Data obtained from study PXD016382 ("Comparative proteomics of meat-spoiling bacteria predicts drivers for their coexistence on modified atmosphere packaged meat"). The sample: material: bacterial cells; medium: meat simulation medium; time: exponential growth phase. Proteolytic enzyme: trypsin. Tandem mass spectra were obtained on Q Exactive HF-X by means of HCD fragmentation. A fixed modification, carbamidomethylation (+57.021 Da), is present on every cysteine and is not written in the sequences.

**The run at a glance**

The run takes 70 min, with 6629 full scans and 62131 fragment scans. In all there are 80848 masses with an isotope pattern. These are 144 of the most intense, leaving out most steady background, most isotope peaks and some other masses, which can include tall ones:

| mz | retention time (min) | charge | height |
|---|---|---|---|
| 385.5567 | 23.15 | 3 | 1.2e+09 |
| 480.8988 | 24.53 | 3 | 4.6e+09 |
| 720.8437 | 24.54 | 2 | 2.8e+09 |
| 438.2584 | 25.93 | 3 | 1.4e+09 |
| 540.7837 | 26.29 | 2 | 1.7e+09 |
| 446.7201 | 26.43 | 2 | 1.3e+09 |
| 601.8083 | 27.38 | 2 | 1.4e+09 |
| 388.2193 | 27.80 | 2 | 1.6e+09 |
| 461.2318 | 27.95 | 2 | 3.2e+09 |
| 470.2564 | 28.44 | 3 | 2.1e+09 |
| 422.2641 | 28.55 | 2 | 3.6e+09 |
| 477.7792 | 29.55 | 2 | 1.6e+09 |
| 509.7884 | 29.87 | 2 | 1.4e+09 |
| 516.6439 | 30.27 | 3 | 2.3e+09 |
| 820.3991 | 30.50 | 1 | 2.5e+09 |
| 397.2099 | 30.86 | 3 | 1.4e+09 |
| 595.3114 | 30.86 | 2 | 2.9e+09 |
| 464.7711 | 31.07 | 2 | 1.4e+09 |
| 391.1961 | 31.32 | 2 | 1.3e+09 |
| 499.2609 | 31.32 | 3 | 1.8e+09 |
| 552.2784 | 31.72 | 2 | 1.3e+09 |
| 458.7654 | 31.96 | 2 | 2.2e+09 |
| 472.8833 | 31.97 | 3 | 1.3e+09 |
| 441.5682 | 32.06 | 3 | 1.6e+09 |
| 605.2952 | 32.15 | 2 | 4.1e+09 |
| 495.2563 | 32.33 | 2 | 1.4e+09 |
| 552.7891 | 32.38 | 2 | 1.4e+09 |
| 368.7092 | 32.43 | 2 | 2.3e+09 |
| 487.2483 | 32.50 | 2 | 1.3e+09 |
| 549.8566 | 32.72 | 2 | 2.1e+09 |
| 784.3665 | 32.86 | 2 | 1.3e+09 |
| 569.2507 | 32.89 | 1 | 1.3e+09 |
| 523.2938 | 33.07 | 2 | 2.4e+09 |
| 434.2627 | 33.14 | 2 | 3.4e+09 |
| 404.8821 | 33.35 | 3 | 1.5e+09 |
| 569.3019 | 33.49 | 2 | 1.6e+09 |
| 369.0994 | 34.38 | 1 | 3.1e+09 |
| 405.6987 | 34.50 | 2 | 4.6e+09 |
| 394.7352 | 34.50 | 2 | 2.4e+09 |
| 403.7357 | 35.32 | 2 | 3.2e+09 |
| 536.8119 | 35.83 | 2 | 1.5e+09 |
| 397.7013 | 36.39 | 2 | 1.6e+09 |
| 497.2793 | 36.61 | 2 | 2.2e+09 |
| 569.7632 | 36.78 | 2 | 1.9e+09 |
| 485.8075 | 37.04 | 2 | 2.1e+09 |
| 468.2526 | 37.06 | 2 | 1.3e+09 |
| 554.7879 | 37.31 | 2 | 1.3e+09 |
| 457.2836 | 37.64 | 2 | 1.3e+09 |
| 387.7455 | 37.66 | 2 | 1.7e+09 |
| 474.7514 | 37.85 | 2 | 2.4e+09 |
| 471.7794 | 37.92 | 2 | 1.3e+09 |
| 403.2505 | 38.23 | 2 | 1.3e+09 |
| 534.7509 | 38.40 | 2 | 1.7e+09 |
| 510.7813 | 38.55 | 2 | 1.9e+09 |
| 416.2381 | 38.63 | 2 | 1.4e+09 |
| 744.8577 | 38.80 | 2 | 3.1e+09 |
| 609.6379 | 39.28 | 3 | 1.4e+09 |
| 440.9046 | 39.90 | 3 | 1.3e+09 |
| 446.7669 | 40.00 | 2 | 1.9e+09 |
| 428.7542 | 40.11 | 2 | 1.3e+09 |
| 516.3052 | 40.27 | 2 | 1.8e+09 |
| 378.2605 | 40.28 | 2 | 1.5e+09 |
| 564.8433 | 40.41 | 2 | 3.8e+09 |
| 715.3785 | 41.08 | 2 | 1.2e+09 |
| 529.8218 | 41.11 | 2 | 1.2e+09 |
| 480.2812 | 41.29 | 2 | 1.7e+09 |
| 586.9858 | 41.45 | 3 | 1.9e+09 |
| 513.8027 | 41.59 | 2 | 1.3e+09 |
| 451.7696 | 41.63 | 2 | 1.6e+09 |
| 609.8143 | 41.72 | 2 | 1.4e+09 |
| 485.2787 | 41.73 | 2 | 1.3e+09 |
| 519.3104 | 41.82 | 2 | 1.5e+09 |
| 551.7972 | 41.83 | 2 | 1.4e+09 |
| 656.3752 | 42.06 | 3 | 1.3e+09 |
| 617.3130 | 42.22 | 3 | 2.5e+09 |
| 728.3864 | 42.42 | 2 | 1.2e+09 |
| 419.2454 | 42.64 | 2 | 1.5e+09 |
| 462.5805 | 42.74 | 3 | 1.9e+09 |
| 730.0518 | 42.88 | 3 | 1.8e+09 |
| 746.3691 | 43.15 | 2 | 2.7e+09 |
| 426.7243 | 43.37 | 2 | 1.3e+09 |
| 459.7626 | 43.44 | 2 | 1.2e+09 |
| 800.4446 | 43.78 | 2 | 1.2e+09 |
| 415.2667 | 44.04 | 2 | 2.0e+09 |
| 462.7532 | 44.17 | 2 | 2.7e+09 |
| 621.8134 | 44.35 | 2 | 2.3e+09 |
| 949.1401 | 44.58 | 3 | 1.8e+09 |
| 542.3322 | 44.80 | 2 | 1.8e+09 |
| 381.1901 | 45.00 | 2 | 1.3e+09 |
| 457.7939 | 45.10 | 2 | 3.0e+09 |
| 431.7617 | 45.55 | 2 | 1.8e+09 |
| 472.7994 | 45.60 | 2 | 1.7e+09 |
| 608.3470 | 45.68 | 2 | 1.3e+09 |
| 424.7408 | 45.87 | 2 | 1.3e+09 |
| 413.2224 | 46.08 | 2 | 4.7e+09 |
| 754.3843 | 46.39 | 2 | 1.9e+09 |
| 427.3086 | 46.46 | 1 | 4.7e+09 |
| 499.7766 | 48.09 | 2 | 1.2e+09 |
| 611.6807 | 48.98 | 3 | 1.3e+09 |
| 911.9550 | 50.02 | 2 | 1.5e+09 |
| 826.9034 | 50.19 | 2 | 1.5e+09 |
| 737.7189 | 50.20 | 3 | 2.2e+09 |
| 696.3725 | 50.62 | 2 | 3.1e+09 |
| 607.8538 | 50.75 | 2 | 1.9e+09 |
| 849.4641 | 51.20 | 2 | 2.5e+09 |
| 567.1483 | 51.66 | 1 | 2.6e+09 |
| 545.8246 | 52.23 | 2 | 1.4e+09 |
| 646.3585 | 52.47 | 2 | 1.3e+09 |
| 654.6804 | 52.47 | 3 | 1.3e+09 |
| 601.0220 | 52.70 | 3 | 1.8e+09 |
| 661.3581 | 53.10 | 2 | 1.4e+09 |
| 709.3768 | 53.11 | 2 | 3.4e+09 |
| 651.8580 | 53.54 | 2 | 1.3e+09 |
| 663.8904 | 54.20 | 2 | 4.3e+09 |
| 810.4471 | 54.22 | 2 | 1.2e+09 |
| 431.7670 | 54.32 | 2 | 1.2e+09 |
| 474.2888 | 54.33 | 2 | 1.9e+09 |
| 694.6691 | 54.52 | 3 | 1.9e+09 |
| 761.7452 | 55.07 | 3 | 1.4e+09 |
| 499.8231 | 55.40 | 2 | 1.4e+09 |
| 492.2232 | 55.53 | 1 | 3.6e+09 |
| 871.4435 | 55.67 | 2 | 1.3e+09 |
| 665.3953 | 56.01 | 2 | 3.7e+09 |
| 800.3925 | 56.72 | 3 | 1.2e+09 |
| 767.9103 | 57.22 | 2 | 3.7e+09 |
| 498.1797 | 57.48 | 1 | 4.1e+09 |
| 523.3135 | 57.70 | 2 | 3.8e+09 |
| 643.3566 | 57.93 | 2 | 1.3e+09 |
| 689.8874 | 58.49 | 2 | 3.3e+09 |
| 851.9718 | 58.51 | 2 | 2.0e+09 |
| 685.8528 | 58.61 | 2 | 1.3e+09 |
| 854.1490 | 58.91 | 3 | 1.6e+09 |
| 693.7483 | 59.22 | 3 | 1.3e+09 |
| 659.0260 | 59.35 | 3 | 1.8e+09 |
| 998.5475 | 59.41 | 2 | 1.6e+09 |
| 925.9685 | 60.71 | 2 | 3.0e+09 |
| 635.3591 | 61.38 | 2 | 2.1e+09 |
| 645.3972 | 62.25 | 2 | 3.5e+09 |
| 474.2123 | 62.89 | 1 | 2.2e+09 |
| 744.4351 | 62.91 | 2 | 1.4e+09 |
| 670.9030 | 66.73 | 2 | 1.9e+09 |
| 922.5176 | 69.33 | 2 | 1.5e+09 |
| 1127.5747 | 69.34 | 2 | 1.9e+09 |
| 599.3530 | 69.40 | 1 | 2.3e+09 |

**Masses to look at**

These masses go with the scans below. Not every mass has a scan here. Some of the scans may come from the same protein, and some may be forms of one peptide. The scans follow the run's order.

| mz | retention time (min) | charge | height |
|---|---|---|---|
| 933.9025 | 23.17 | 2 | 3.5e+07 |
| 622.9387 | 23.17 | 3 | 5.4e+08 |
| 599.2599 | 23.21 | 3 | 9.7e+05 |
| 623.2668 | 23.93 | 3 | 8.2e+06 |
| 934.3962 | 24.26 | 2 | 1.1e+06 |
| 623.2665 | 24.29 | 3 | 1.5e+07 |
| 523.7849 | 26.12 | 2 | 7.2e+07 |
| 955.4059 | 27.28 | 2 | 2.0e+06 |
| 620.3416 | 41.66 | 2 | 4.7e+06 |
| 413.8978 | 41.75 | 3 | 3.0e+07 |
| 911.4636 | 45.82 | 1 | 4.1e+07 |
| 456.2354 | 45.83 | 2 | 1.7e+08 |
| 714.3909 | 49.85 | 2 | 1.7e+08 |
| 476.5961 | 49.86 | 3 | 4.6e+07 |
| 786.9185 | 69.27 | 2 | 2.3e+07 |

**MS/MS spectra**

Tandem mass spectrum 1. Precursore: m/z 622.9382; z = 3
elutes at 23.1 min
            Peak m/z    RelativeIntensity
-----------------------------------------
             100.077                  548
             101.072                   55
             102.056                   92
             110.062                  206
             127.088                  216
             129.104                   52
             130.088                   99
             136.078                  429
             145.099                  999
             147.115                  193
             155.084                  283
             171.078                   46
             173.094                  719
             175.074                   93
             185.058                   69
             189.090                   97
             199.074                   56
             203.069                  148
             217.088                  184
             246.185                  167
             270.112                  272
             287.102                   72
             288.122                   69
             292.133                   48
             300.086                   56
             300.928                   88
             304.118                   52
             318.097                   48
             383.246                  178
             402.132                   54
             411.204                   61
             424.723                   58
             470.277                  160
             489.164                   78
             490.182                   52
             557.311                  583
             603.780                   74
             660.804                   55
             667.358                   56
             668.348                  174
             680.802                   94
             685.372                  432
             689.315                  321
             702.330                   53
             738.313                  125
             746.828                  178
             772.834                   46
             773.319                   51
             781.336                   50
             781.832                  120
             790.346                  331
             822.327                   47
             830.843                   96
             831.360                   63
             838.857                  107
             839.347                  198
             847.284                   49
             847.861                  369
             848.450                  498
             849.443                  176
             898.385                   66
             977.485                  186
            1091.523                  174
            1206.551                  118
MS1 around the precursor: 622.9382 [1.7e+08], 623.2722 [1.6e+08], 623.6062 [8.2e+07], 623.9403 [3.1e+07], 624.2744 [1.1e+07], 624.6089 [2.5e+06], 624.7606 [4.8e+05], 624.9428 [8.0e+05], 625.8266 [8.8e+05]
Best candidate: ATDSDGNDNEYQSSHVK
Conf.: 99%
Fragment annotation:
* 147.115 = y1
* 246.185 = y2
* 383.246 = y3
* 470.277 = y4
* 557.311 = y5
* 685.372 = y6
* 424.723 = y7++
* 977.485 = y8
* 1091.523 = y9
* 1206.551 = y10
* 603.780 = y10++
* 660.804 = y11++
* 689.315 = y12++
* 746.828 = y13++
* 790.346 = y14++
* 847.861 = y15++
* 898.385 = y16++
* 173.094 = b2
* 288.122 = b3
* 490.182 = b5
* 129.104 = y1-H2O
* 130.088 = y1-NH3
* 667.358 = y6-H2O
* 668.348 = y6-NH3
* 680.802 = y12-NH3++
* 738.313 = y13-NH3++
* 781.336 = y14-H2O++
* 781.832 = y14-NH3++
* 838.857 = y15-H2O++
* 839.347 = y15-NH3++
* 155.084 = b2-H2O
* 270.112 = b3-H2O
* 145.099 = a2
* 175.074 = internal SS
* 185.058 = internal DS-H2O
* 203.069 = internal DS
* 287.102 = internal DGN
* 292.133 = internal YQ
* 300.086 = internal DSD-H2O
* 304.118 = internal TDS
* 318.097 = internal DSD
* 402.132 = internal DGND
* 411.204 = internal SSHV
* 101.072 = imm Q
* 102.056 = imm E
* 136.078 = imm Y

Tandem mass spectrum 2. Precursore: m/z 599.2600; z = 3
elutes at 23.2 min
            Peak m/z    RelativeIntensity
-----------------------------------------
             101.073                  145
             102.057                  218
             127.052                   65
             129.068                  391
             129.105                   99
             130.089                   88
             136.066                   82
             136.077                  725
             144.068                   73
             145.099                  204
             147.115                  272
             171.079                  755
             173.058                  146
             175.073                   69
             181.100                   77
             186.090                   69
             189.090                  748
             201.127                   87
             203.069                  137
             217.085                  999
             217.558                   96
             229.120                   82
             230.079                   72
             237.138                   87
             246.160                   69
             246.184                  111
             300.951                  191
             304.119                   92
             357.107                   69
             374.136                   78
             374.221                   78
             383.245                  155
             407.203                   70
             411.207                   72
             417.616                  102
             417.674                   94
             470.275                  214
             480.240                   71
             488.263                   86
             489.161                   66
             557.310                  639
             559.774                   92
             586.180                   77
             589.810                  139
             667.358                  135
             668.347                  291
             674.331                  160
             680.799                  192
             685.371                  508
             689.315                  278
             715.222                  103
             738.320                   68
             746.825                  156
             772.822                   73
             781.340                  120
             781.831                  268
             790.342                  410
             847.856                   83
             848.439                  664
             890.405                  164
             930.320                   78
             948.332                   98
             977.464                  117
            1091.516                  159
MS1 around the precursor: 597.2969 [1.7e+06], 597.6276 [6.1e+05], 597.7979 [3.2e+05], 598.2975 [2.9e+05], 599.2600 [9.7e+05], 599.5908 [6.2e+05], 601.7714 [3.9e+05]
Relative to scan 1, the neutral mass is about 71.03 Da lighter. Recurring here: that scan's y5, y6, y8, y9, y12++, y13++, y14++ and y15++. Moved by the same mass: that scan's b3 to 217.085 (b2 here).
Best candidate: TDSDGNDNEYQSSHVK
Conf.: 99%
Fragment annotation:
* 147.115 = y1
* 246.184 = y2
* 383.245 = y3
* 470.275 = y4
* 557.310 = y5
* 685.371 = y6
* 848.439 = y7
* 977.464 = y8
* 1091.516 = y9
* 689.315 = y12++
* 746.825 = y13++
* 790.342 = y14++
* 847.856 = y15++
* 217.085 = b2
* 304.119 = b3
* 948.332 = b9
* 129.105 = y1-H2O
* 130.089 = y1-NH3
* 667.358 = y6-H2O
* 668.347 = y6-NH3
* 480.240 = y8-H2O++
* 680.799 = y12-NH3++
* 738.320 = y13-NH3++
* 781.340 = y14-H2O++
* 781.831 = y14-NH3++
* 930.320 = b9-H2O
* 189.090 = a2
* 173.058 = internal DG
* 175.073 = internal SS
* 203.069 = internal DS
* 230.079 = internal ND
* 237.138 = internal HV
* 374.136 = internal SDGN
* 101.073 = imm Q
* 102.057 = imm E
* 136.077 = imm Y

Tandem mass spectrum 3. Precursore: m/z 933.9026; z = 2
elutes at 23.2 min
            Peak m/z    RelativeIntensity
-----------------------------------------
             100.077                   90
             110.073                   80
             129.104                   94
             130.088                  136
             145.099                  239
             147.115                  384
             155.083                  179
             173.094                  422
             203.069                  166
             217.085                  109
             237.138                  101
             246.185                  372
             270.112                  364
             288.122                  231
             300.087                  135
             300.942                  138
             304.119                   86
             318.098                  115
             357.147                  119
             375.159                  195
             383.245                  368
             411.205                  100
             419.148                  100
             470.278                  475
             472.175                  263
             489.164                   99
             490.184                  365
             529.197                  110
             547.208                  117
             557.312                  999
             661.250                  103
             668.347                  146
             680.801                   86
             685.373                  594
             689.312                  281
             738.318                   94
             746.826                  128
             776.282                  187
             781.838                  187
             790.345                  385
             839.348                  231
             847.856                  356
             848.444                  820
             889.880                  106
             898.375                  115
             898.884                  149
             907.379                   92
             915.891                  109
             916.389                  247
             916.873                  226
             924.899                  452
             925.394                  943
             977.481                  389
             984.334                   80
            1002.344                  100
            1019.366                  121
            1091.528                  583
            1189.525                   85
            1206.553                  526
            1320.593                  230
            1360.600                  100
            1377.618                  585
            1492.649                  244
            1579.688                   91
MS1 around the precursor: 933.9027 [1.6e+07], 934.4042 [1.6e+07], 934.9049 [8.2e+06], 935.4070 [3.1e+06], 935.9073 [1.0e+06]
Same neutral mass as scan 1, in a different charge state and at about the same time. Shared peaks include that scan's y8, y9, y10, y12++, y13++, y14++, y15++ and y16++.
Best candidate: ATDSDGNDNEYQSSHVK
Conf.: 99%
Fragment annotation:
* 147.115 = y1
* 246.185 = y2
* 383.245 = y3
* 470.278 = y4
* 557.312 = y5
* 685.373 = y6
* 848.444 = y7
* 977.481 = y8
* 1091.528 = y9
* 1206.553 = y10
* 1320.593 = y11
* 1377.618 = y12
* 689.312 = y12++
* 1492.649 = y13
* 746.826 = y13++
* 1579.688 = y14
* 790.345 = y14++
* 847.856 = y15++
* 898.375 = y16++
* 173.094 = b2
* 288.122 = b3
* 375.159 = b4
* 490.184 = b5
* 547.208 = b6
* 661.250 = b7
* 776.282 = b8
* 1019.366 = b10
* 129.104 = y1-H2O
* 130.088 = y1-NH3
* 668.347 = y6-NH3
* 1189.525 = y10-NH3
* 1360.600 = y12-NH3
* 680.801 = y12-NH3++
* 738.318 = y13-NH3++
* 781.838 = y14-NH3++
* 839.348 = y15-NH3++
* 889.880 = y16-NH3++
* 155.083 = b2-H2O
* 270.112 = b3-H2O
* 357.147 = b4-H2O
* 472.175 = b5-H2O
* 529.197 = b6-H2O
* 1002.344 = b10-NH3
* 145.099 = a2
* 924.899 = parent-H2O++
* 925.394 = parent-NH3++
* 203.069 = internal DS
* 217.085 = internal TD
* 237.138 = internal HV
* 300.087 = internal DSD-H2O
* 304.119 = internal TDS
* 318.098 = internal DSD
* 411.205 = internal SSHV
* 419.148 = internal TDSD
* 110.073 = imm H
* 898.884 = y16++ isotope

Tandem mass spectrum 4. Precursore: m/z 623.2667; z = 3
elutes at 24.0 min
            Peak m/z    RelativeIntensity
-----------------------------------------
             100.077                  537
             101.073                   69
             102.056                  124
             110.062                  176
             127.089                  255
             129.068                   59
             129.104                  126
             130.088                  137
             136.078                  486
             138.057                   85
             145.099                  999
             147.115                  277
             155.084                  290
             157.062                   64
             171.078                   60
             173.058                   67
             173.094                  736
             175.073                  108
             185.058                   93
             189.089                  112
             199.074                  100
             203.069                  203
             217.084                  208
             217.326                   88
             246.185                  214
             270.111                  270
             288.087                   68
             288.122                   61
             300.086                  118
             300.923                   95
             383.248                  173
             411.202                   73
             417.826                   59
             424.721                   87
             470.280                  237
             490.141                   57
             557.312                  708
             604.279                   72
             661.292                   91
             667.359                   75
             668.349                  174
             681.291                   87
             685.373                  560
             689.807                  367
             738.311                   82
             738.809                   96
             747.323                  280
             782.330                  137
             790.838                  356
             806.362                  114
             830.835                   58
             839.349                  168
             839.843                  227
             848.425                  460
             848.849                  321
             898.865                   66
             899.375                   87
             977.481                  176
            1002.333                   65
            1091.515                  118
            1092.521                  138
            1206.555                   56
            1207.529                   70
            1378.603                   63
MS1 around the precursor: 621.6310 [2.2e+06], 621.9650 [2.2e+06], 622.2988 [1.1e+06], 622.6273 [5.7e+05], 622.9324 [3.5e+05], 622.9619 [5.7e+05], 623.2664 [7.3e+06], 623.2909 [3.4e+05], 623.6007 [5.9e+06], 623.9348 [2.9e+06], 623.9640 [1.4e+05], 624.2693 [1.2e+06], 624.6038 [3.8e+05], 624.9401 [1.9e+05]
Compared with scan 1, this peptide measures about 0.99 Da heavier. Recurring here: that scan's y1, y2, y3, y4, y5, y6, y7++ and y8. Shifted by that mass, divided by the ion's charge: scan 1's y9 to 1092.521, y10 to 1207.529, y10++ to 604.279, y11++ to 661.292, y12++ to 689.807.
Best candidate: ATDSDGNDN[+0.9840]EYQSSHVK
Conf.: 70%
Close rivals: ATDSDGN[+0.9840]DNEYQSSHVK (prob. 25%)
Fragment annotation for the first candidate:
* 147.115 = y1
* 246.185 = y2
* 383.248 = y3
* 470.280 = y4
* 557.312 = y5
* 685.373 = y6
* 424.721 = y7++
* 977.481 = y8
* 1092.521 = y9
* 1207.529 = y10
* 604.279 = y10++
* 661.292 = y11++
* 1378.603 = y12
* 689.807 = y12++
* 747.323 = y13++
* 790.838 = y14++
* 898.865 = y16++
* 173.094 = b2
* 288.122 = b3
* 129.104 = y1-H2O
* 130.088 = y1-NH3
* 667.359 = y6-H2O
* 668.349 = y6-NH3
* 681.291 = y12-NH3++
* 738.311 = y13-H2O++
* 738.809 = y13-NH3++
* 782.330 = y14-NH3++
* 839.349 = y15-H2O++
* 839.843 = y15-NH3++
* 155.084 = b2-H2O
* 270.111 = b3-H2O
* 1002.333 = b10-H2O
* 145.099 = a2
* 157.062 = internal SS-H2O
* 173.058 = internal DG
* 175.073 = internal SS
* 185.058 = internal DS-H2O
* 189.089 = internal TD-CO
* 199.074 = internal TD-H2O
* 203.069 = internal DS
* 217.084 = internal TD
* 411.202 = internal SSHV
* 101.073 = imm Q
* 102.056 = imm E
* 136.078 = imm Y

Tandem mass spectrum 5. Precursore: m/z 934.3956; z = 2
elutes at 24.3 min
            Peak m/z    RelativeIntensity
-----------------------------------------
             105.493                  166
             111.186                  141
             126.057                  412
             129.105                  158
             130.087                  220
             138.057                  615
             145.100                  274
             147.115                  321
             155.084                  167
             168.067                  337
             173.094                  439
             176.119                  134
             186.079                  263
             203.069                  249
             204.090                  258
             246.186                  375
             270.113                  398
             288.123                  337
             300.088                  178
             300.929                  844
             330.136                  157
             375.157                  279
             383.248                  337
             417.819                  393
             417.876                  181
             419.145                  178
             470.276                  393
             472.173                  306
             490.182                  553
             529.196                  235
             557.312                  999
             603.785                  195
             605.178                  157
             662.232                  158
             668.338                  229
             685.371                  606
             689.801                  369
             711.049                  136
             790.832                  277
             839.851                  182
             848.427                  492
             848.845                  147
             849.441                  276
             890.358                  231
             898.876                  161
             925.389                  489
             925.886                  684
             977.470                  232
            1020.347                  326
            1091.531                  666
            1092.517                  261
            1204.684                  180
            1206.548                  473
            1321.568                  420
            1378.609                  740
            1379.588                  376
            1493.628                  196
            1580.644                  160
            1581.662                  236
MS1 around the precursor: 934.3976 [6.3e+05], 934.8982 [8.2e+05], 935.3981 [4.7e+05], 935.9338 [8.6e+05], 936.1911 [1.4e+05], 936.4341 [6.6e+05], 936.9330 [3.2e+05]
Against scan 1, the neutral mass is about 0.98 Da heavier. Shared peaks include scan 1's y3, y4, y5, y6, y8, y9, y10 and y10++. Shifted by that mass, divided by the ion's charge: that scan's y12++ to 689.801, y14++ to 790.832, y16++ to 898.876.
Best candidate: ATDSDGN[+0.9840]DNEYQSSHVK
Conf.: 99%
Fragment annotation:
* 147.115 = y1
* 246.186 = y2
* 383.248 = y3
* 470.276 = y4
* 557.312 = y5
* 685.371 = y6
* 848.427 = y7
* 977.470 = y8
* 1091.531 = y9
* 1206.548 = y10
* 603.785 = y10++
* 1321.568 = y11
* 1378.609 = y12
* 689.801 = y12++
* 1493.628 = y13
* 1580.644 = y14
* 790.832 = y14++
* 898.876 = y16++
* 173.094 = b2
* 288.123 = b3
* 375.157 = b4
* 490.182 = b5
* 662.232 = b7
* 1020.347 = b10
* 129.105 = y1-H2O
* 130.087 = y1-NH3
* 668.338 = y6-NH3
* 839.851 = y15-NH3++
* 890.358 = y16-NH3++
* 155.084 = b2-H2O
* 270.113 = b3-H2O
* 472.173 = b5-H2O
* 529.196 = b6-H2O
* 145.100 = a2
* 925.389 = parent-H2O++
* 925.886 = parent-NH3++
* 203.069 = internal DS
* 419.145 = internal TDSD

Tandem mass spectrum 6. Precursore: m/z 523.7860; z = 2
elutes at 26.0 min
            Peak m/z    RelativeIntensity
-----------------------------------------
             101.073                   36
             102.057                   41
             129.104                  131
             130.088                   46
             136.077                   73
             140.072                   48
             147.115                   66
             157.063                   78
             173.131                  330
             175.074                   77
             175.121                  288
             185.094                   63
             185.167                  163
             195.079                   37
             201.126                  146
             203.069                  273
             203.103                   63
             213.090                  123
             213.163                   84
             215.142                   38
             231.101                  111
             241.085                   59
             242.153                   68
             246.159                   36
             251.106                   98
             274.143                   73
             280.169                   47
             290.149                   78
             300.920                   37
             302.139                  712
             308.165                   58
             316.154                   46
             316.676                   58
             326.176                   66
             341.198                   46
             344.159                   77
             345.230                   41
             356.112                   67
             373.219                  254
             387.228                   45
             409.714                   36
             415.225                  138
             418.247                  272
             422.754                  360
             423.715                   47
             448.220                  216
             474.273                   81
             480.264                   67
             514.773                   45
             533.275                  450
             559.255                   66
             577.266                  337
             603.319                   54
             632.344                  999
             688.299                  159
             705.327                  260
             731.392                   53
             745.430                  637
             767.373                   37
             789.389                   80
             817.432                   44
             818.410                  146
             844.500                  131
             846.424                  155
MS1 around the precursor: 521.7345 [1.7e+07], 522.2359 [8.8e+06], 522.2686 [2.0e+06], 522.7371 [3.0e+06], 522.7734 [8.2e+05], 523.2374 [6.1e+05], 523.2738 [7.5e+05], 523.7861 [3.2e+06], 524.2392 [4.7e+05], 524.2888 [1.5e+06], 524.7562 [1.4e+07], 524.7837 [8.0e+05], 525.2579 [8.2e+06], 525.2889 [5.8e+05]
Best candidate: SDVIVDKDR
Conf.: 99%
Fragment annotation:
* 175.121 = y1
* 290.149 = y2
* 418.247 = y3
* 533.275 = y4
* 632.344 = y5
* 316.676 = y5++
* 745.430 = y6
* 373.219 = y6++
* 844.500 = y7
* 422.754 = y7++
* 480.264 = y8++
* 203.069 = b2
* 302.139 = b3
* 415.225 = b4
* 308.165 = y5-NH3++
* 175.074 = a2
* 274.143 = a3
* 387.228 = a4
* 185.167 = internal VI-CO
* 213.163 = internal VI
Probably co-isolated: SIDFKDHGK/2 at m/z 523.77, with y1 147.115, b2 201.126, b3 316.154, y3 341.198, y6 731.392, y7 846.424

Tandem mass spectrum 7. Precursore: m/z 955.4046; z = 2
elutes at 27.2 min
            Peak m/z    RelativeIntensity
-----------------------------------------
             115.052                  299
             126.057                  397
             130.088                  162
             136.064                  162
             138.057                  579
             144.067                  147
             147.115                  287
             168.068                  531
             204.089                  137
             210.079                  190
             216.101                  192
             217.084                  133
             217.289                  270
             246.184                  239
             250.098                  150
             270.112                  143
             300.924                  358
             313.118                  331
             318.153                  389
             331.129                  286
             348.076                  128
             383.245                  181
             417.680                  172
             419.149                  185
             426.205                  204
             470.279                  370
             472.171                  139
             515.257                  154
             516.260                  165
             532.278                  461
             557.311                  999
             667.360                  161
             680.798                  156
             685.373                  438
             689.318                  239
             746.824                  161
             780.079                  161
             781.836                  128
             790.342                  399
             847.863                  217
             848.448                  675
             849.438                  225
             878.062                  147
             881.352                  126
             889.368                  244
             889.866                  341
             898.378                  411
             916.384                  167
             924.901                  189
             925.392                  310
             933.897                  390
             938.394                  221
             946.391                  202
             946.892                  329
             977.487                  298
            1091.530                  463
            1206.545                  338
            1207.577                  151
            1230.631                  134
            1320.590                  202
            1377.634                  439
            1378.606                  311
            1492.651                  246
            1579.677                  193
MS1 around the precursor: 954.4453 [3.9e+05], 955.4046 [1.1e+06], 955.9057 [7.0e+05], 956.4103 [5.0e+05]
Compared with scan 1, this peptide measures about 43.00 Da heavier. The peaks in common include scan 1's y8, y9, y10, y12++, y13++, y14++, y15++ and y16++. Shifted by that mass: that scan's b2 to 216.101, b3 to 331.129.
Best candidate: [+43.0058]-ATDSDGNDNEYQSSHVK
Conf.: 85%
Fragment annotation:
* 147.115 = y1
* 246.184 = y2
* 383.245 = y3
* 470.279 = y4
* 557.311 = y5
* 685.373 = y6
* 848.448 = y7
* 977.487 = y8
* 1091.530 = y9
* 1206.545 = y10
* 1320.590 = y11
* 1377.634 = y12
* 689.318 = y12++
* 1492.651 = y13
* 746.824 = y13++
* 1579.677 = y14
* 790.342 = y14++
* 847.863 = y15++
* 898.378 = y16++
* 115.052 = b1
* 216.101 = b2
* 331.129 = b3
* 130.088 = y1-NH3
* 667.360 = y6-H2O
* 680.798 = y12-NH3++
* 781.836 = y14-NH3++
* 889.368 = y16-H2O++
* 889.866 = y16-NH3++
* 313.118 = b3-H2O
* 946.391 = parent-H2O++
* 946.892 = parent-NH3++
* 217.084 = internal TD
* 419.149 = internal TDSD

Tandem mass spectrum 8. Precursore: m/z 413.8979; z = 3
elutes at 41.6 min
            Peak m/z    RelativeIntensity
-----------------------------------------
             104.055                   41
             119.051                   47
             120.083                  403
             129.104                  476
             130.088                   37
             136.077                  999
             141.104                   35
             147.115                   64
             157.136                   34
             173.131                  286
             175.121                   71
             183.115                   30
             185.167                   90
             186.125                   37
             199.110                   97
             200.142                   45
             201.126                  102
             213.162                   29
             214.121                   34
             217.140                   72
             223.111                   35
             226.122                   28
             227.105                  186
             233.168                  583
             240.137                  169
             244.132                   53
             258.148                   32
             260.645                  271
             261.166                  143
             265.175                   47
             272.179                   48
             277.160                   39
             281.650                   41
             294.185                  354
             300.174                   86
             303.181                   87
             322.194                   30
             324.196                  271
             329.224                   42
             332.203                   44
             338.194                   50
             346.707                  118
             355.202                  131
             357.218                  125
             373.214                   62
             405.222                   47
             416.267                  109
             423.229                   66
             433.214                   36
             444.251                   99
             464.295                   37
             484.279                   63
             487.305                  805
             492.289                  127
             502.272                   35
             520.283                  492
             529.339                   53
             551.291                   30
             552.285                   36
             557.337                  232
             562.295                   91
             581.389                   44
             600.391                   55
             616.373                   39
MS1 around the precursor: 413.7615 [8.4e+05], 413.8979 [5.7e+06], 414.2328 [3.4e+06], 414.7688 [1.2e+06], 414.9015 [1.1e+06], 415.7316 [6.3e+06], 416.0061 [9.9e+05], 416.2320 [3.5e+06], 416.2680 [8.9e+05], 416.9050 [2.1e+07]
Best candidate: TVKDLYPEKF
Conf.: 99%
Fragment annotation:
* 294.185 = y2
* 423.229 = y3
* 520.283 = y4
* 260.645 = y4++
* 201.126 = b2
* 329.224 = b3
* 444.251 = b4
* 557.337 = b5
* 277.160 = y2-NH3
* 405.222 = y3-H2O
* 502.272 = y4-H2O
* 183.115 = b2-H2O
* 173.131 = a2
* 529.339 = a5
* 199.110 = internal PE-CO
* 227.105 = internal PE
* 240.137 = internal EK-H2O
* 244.132 = internal KD
* 258.148 = internal EK
* 355.202 = internal PEK
* 357.218 = internal KDL
* 120.083 = imm F
* 136.077 = imm Y

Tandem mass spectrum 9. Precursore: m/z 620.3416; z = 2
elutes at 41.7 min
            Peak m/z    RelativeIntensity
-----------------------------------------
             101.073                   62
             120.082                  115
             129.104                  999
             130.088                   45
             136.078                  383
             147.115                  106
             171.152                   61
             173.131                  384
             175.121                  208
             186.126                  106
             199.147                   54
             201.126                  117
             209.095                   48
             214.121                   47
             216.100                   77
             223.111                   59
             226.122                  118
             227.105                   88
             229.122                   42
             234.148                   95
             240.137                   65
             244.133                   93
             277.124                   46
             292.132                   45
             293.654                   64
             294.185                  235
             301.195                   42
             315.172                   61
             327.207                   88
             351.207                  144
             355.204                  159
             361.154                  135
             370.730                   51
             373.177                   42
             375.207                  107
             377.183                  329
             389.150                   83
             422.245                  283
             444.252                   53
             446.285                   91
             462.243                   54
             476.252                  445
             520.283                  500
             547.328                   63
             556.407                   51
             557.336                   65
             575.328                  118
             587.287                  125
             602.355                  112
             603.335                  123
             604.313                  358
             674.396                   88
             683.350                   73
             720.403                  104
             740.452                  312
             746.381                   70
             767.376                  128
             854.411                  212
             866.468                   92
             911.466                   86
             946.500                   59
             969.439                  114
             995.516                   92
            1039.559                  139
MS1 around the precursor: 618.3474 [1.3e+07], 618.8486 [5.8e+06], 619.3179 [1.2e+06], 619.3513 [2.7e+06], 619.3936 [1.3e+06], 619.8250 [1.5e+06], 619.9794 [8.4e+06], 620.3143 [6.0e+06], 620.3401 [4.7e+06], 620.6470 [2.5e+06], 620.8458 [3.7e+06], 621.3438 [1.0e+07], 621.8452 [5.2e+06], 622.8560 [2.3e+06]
Same neutral mass as scan 8, in a different charge state and at about the same time. The peaks in common include scan 8's b2, b4, b5, y2 and y4.
Best candidate: TVKDLYPEKF
Conf.: 99%
Fragment annotation:
* 294.185 = y2
* 520.283 = y4
* 683.350 = y5
* 911.466 = y7
* 1039.559 = y8
* 201.126 = b2
* 444.252 = b4
* 557.336 = b5
* 720.403 = b6
* 946.500 = b8
* 173.131 = a2
* 355.204 = internal PEK
* 120.082 = imm F
* 136.078 = imm Y

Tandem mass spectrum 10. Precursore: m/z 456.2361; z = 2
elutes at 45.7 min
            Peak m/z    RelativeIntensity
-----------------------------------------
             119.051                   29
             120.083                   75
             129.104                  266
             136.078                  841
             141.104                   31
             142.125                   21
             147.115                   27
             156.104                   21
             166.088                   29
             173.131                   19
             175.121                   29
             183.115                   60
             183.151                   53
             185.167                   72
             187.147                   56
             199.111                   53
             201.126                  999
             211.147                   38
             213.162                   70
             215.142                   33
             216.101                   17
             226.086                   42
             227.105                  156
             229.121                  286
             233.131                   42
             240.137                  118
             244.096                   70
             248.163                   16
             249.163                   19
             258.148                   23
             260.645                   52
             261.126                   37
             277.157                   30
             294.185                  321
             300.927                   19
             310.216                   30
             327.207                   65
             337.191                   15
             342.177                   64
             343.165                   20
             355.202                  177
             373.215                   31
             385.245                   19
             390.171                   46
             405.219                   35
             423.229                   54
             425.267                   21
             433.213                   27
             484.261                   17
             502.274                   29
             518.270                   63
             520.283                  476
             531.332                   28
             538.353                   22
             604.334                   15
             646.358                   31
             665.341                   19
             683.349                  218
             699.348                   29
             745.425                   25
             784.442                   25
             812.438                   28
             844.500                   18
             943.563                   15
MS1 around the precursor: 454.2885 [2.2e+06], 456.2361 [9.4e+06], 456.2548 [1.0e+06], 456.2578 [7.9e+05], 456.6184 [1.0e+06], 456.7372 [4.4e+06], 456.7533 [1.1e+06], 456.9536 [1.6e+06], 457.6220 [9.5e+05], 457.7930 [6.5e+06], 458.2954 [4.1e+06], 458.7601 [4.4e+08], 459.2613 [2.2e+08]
Relative to scan 9, the neutral mass is about 328.21 Da lighter. The peaks in common include scan 9's y2, y4 and y5. Shifted by that mass: scan 9's b5 to 229.121 (b2 here).
Best candidate: DLYPEKF
Conf.: 98%
Fragment annotation:
* 166.088 = y1
* 294.185 = y2
* 423.229 = y3
* 520.283 = y4
* 260.645 = y4++
* 683.349 = y5
* 342.177 = y5++
* 229.121 = b2
* 277.157 = y2-NH3
* 405.219 = y3-H2O
* 502.274 = y4-H2O
* 665.341 = y5-H2O
* 201.126 = a2
* 199.111 = internal PE-CO
* 227.105 = internal PE
* 233.131 = internal YP-CO
* 240.137 = internal EK-H2O
* 258.148 = internal EK
* 261.126 = internal YP
* 337.191 = internal PEK-H2O
* 355.202 = internal PEK
* 390.171 = internal YPE
* 518.270 = internal YPEK
* 120.083 = imm F
* 136.078 = imm Y

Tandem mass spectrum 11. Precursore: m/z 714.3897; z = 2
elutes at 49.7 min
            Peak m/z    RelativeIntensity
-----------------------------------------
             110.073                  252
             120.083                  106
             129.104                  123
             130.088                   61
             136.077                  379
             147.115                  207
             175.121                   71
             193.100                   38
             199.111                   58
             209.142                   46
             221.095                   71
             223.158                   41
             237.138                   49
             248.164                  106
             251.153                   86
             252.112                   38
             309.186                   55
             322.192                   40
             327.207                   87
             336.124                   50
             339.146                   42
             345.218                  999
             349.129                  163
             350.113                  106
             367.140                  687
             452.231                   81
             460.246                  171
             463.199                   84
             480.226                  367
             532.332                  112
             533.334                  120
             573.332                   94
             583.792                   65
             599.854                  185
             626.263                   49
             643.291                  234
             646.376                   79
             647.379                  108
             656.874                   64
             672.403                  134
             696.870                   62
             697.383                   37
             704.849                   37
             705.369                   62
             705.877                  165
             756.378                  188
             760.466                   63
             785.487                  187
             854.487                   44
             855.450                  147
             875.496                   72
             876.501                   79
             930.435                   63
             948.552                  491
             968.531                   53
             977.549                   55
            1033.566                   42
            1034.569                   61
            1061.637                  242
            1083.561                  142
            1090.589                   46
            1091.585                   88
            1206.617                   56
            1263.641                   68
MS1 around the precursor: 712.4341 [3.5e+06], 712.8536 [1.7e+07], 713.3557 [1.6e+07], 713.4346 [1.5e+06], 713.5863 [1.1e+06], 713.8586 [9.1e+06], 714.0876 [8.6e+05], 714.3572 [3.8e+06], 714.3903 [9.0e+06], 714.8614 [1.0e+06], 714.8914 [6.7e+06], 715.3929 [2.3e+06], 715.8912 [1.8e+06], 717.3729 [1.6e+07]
Best candidate: DNHLYIVIDPTK
Conf.: 99%
Fragment annotation:
* 147.115 = y1
* 248.164 = y2
* 345.218 = y3
* 460.246 = y4
* 573.332 = y5
* 672.403 = y6
* 785.487 = y7
* 948.552 = y8
* 1061.637 = y9
* 599.854 = y10++
* 656.874 = y11++
* 367.140 = b3
* 480.226 = b4
* 643.291 = b5
* 756.378 = b6
* 855.450 = b7
* 968.531 = b8
* 1083.561 = b9
* 129.104 = y1-H2O
* 130.088 = y1-NH3
* 327.207 = y3-H2O
* 349.129 = b3-H2O
* 350.113 = b3-NH3
* 463.199 = b4-NH3
* 626.263 = b5-NH3
* 339.146 = a3
* 452.231 = a4
* 705.877 = parent-NH3++
* 199.111 = internal PT
* 223.158 = internal HL-CO
* 251.153 = internal HL
* 252.112 = internal NH
* 110.073 = imm H
* 136.077 = imm Y

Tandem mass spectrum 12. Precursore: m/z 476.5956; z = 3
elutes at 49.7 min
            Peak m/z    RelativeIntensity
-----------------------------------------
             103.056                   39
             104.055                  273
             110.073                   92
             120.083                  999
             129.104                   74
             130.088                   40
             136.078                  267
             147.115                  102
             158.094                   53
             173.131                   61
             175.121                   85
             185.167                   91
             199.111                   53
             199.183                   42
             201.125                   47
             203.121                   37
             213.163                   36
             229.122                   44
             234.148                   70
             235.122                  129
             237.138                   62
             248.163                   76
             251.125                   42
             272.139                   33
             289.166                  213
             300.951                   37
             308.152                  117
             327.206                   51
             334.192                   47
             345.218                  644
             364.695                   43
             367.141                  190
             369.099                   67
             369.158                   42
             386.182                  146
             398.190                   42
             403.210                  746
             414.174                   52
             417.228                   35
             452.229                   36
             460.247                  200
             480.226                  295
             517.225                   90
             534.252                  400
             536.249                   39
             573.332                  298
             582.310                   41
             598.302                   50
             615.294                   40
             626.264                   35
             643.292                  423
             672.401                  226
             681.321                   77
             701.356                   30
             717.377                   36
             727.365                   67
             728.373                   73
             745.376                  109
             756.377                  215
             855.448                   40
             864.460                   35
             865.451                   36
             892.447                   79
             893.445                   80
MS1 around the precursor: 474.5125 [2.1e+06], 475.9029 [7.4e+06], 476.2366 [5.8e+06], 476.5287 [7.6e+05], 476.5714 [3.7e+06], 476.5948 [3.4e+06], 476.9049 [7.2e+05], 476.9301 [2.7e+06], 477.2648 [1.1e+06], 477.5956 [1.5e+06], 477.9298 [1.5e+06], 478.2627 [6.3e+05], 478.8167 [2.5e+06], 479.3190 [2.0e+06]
Same neutral mass as scan 11, at another charge and at about the same time. Recurring here: that scan's b6, b7, y1, y2, y3, y4, y5 and y6.
Best candidate: DNHLYIVIDPTK
Conf.: 99%
Fragment annotation:
* 147.115 = y1
* 248.163 = y2
* 345.218 = y3
* 460.247 = y4
* 573.332 = y5
* 672.401 = y6
* 367.141 = b3
* 480.226 = b4
* 643.292 = b5
* 756.377 = b6
* 855.448 = b7
* 129.104 = y1-H2O
* 130.088 = y1-NH3
* 327.206 = y3-H2O
* 626.264 = b5-NH3
* 452.229 = a4
* 615.294 = a5
* 110.073 = imm H
* 136.078 = imm Y
Probably co-isolated: YPHVTFFMNGGR/3 at m/z 475.90, with y1 175.121, y3 289.166, b3 398.190, y4 403.210, y5 534.252, b5 598.302, y6 681.321, b6 745.376, b7 892.447

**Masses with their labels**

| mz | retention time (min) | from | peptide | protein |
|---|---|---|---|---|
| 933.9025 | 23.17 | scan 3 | ATDSDGNDNEYQSSHVK | YopX protein domain-containing protein (A0AAW9KEC1) |
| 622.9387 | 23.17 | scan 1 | ATDSDGNDNEYQSSHVK | YopX protein domain-containing protein (A0AAW9KEC1) |
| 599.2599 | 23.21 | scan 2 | TDSDGNDNEYQSSHVK | YopX protein domain-containing protein (A0AAW9KEC1) |
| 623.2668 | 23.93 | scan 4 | ATDSDGNDN[+0.9840]EYQSSHVK (site uncertain) | YopX protein domain-containing protein (A0AAW9KEC1) |
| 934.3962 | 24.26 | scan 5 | ATDSDGN[+0.9840]DNEYQSSHVK | YopX protein domain-containing protein (A0AAW9KEC1) |
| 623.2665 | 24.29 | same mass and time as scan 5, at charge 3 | ATDSDGN[+0.9840]DNEYQSSHVK | YopX protein domain-containing protein (A0AAW9KEC1) |
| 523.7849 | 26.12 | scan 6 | SDVIVDKDR | YopX protein domain-containing protein (A0AAW9KEC1) |
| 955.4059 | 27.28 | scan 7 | [+43.0058]-ATDSDGNDNEYQSSHVK | YopX protein domain-containing protein (A0AAW9KEC1) |
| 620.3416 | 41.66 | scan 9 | TVKDLYPEKF | YopX protein domain-containing protein (A0AAW9KEC1) |
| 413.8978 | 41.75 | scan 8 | TVKDLYPEKF | YopX protein domain-containing protein (A0AAW9KEC1) |
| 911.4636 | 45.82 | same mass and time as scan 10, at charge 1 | DLYPEKF | YopX protein domain-containing protein (A0AAW9KEC1) |
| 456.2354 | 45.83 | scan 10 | DLYPEKF | YopX protein domain-containing protein (A0AAW9KEC1) |
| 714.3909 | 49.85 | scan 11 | DNHLYIVIDPTK | YopX protein domain-containing protein (A0AAW9KEC1) |
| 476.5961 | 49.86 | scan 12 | DNHLYIVIDPTK | YopX protein domain-containing protein (A0AAW9KEC1) |
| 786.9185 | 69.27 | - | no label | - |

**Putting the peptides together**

- Scans 1, 2, 3, 4, 5, 6, 7, 8, 9, 10, 11 and 12: 6 peptides of YopX protein domain-containing protein (RAK27_17645, A0AAW9KEC1). These scans cover residues 104-112 and 119-157 of its 157 residues.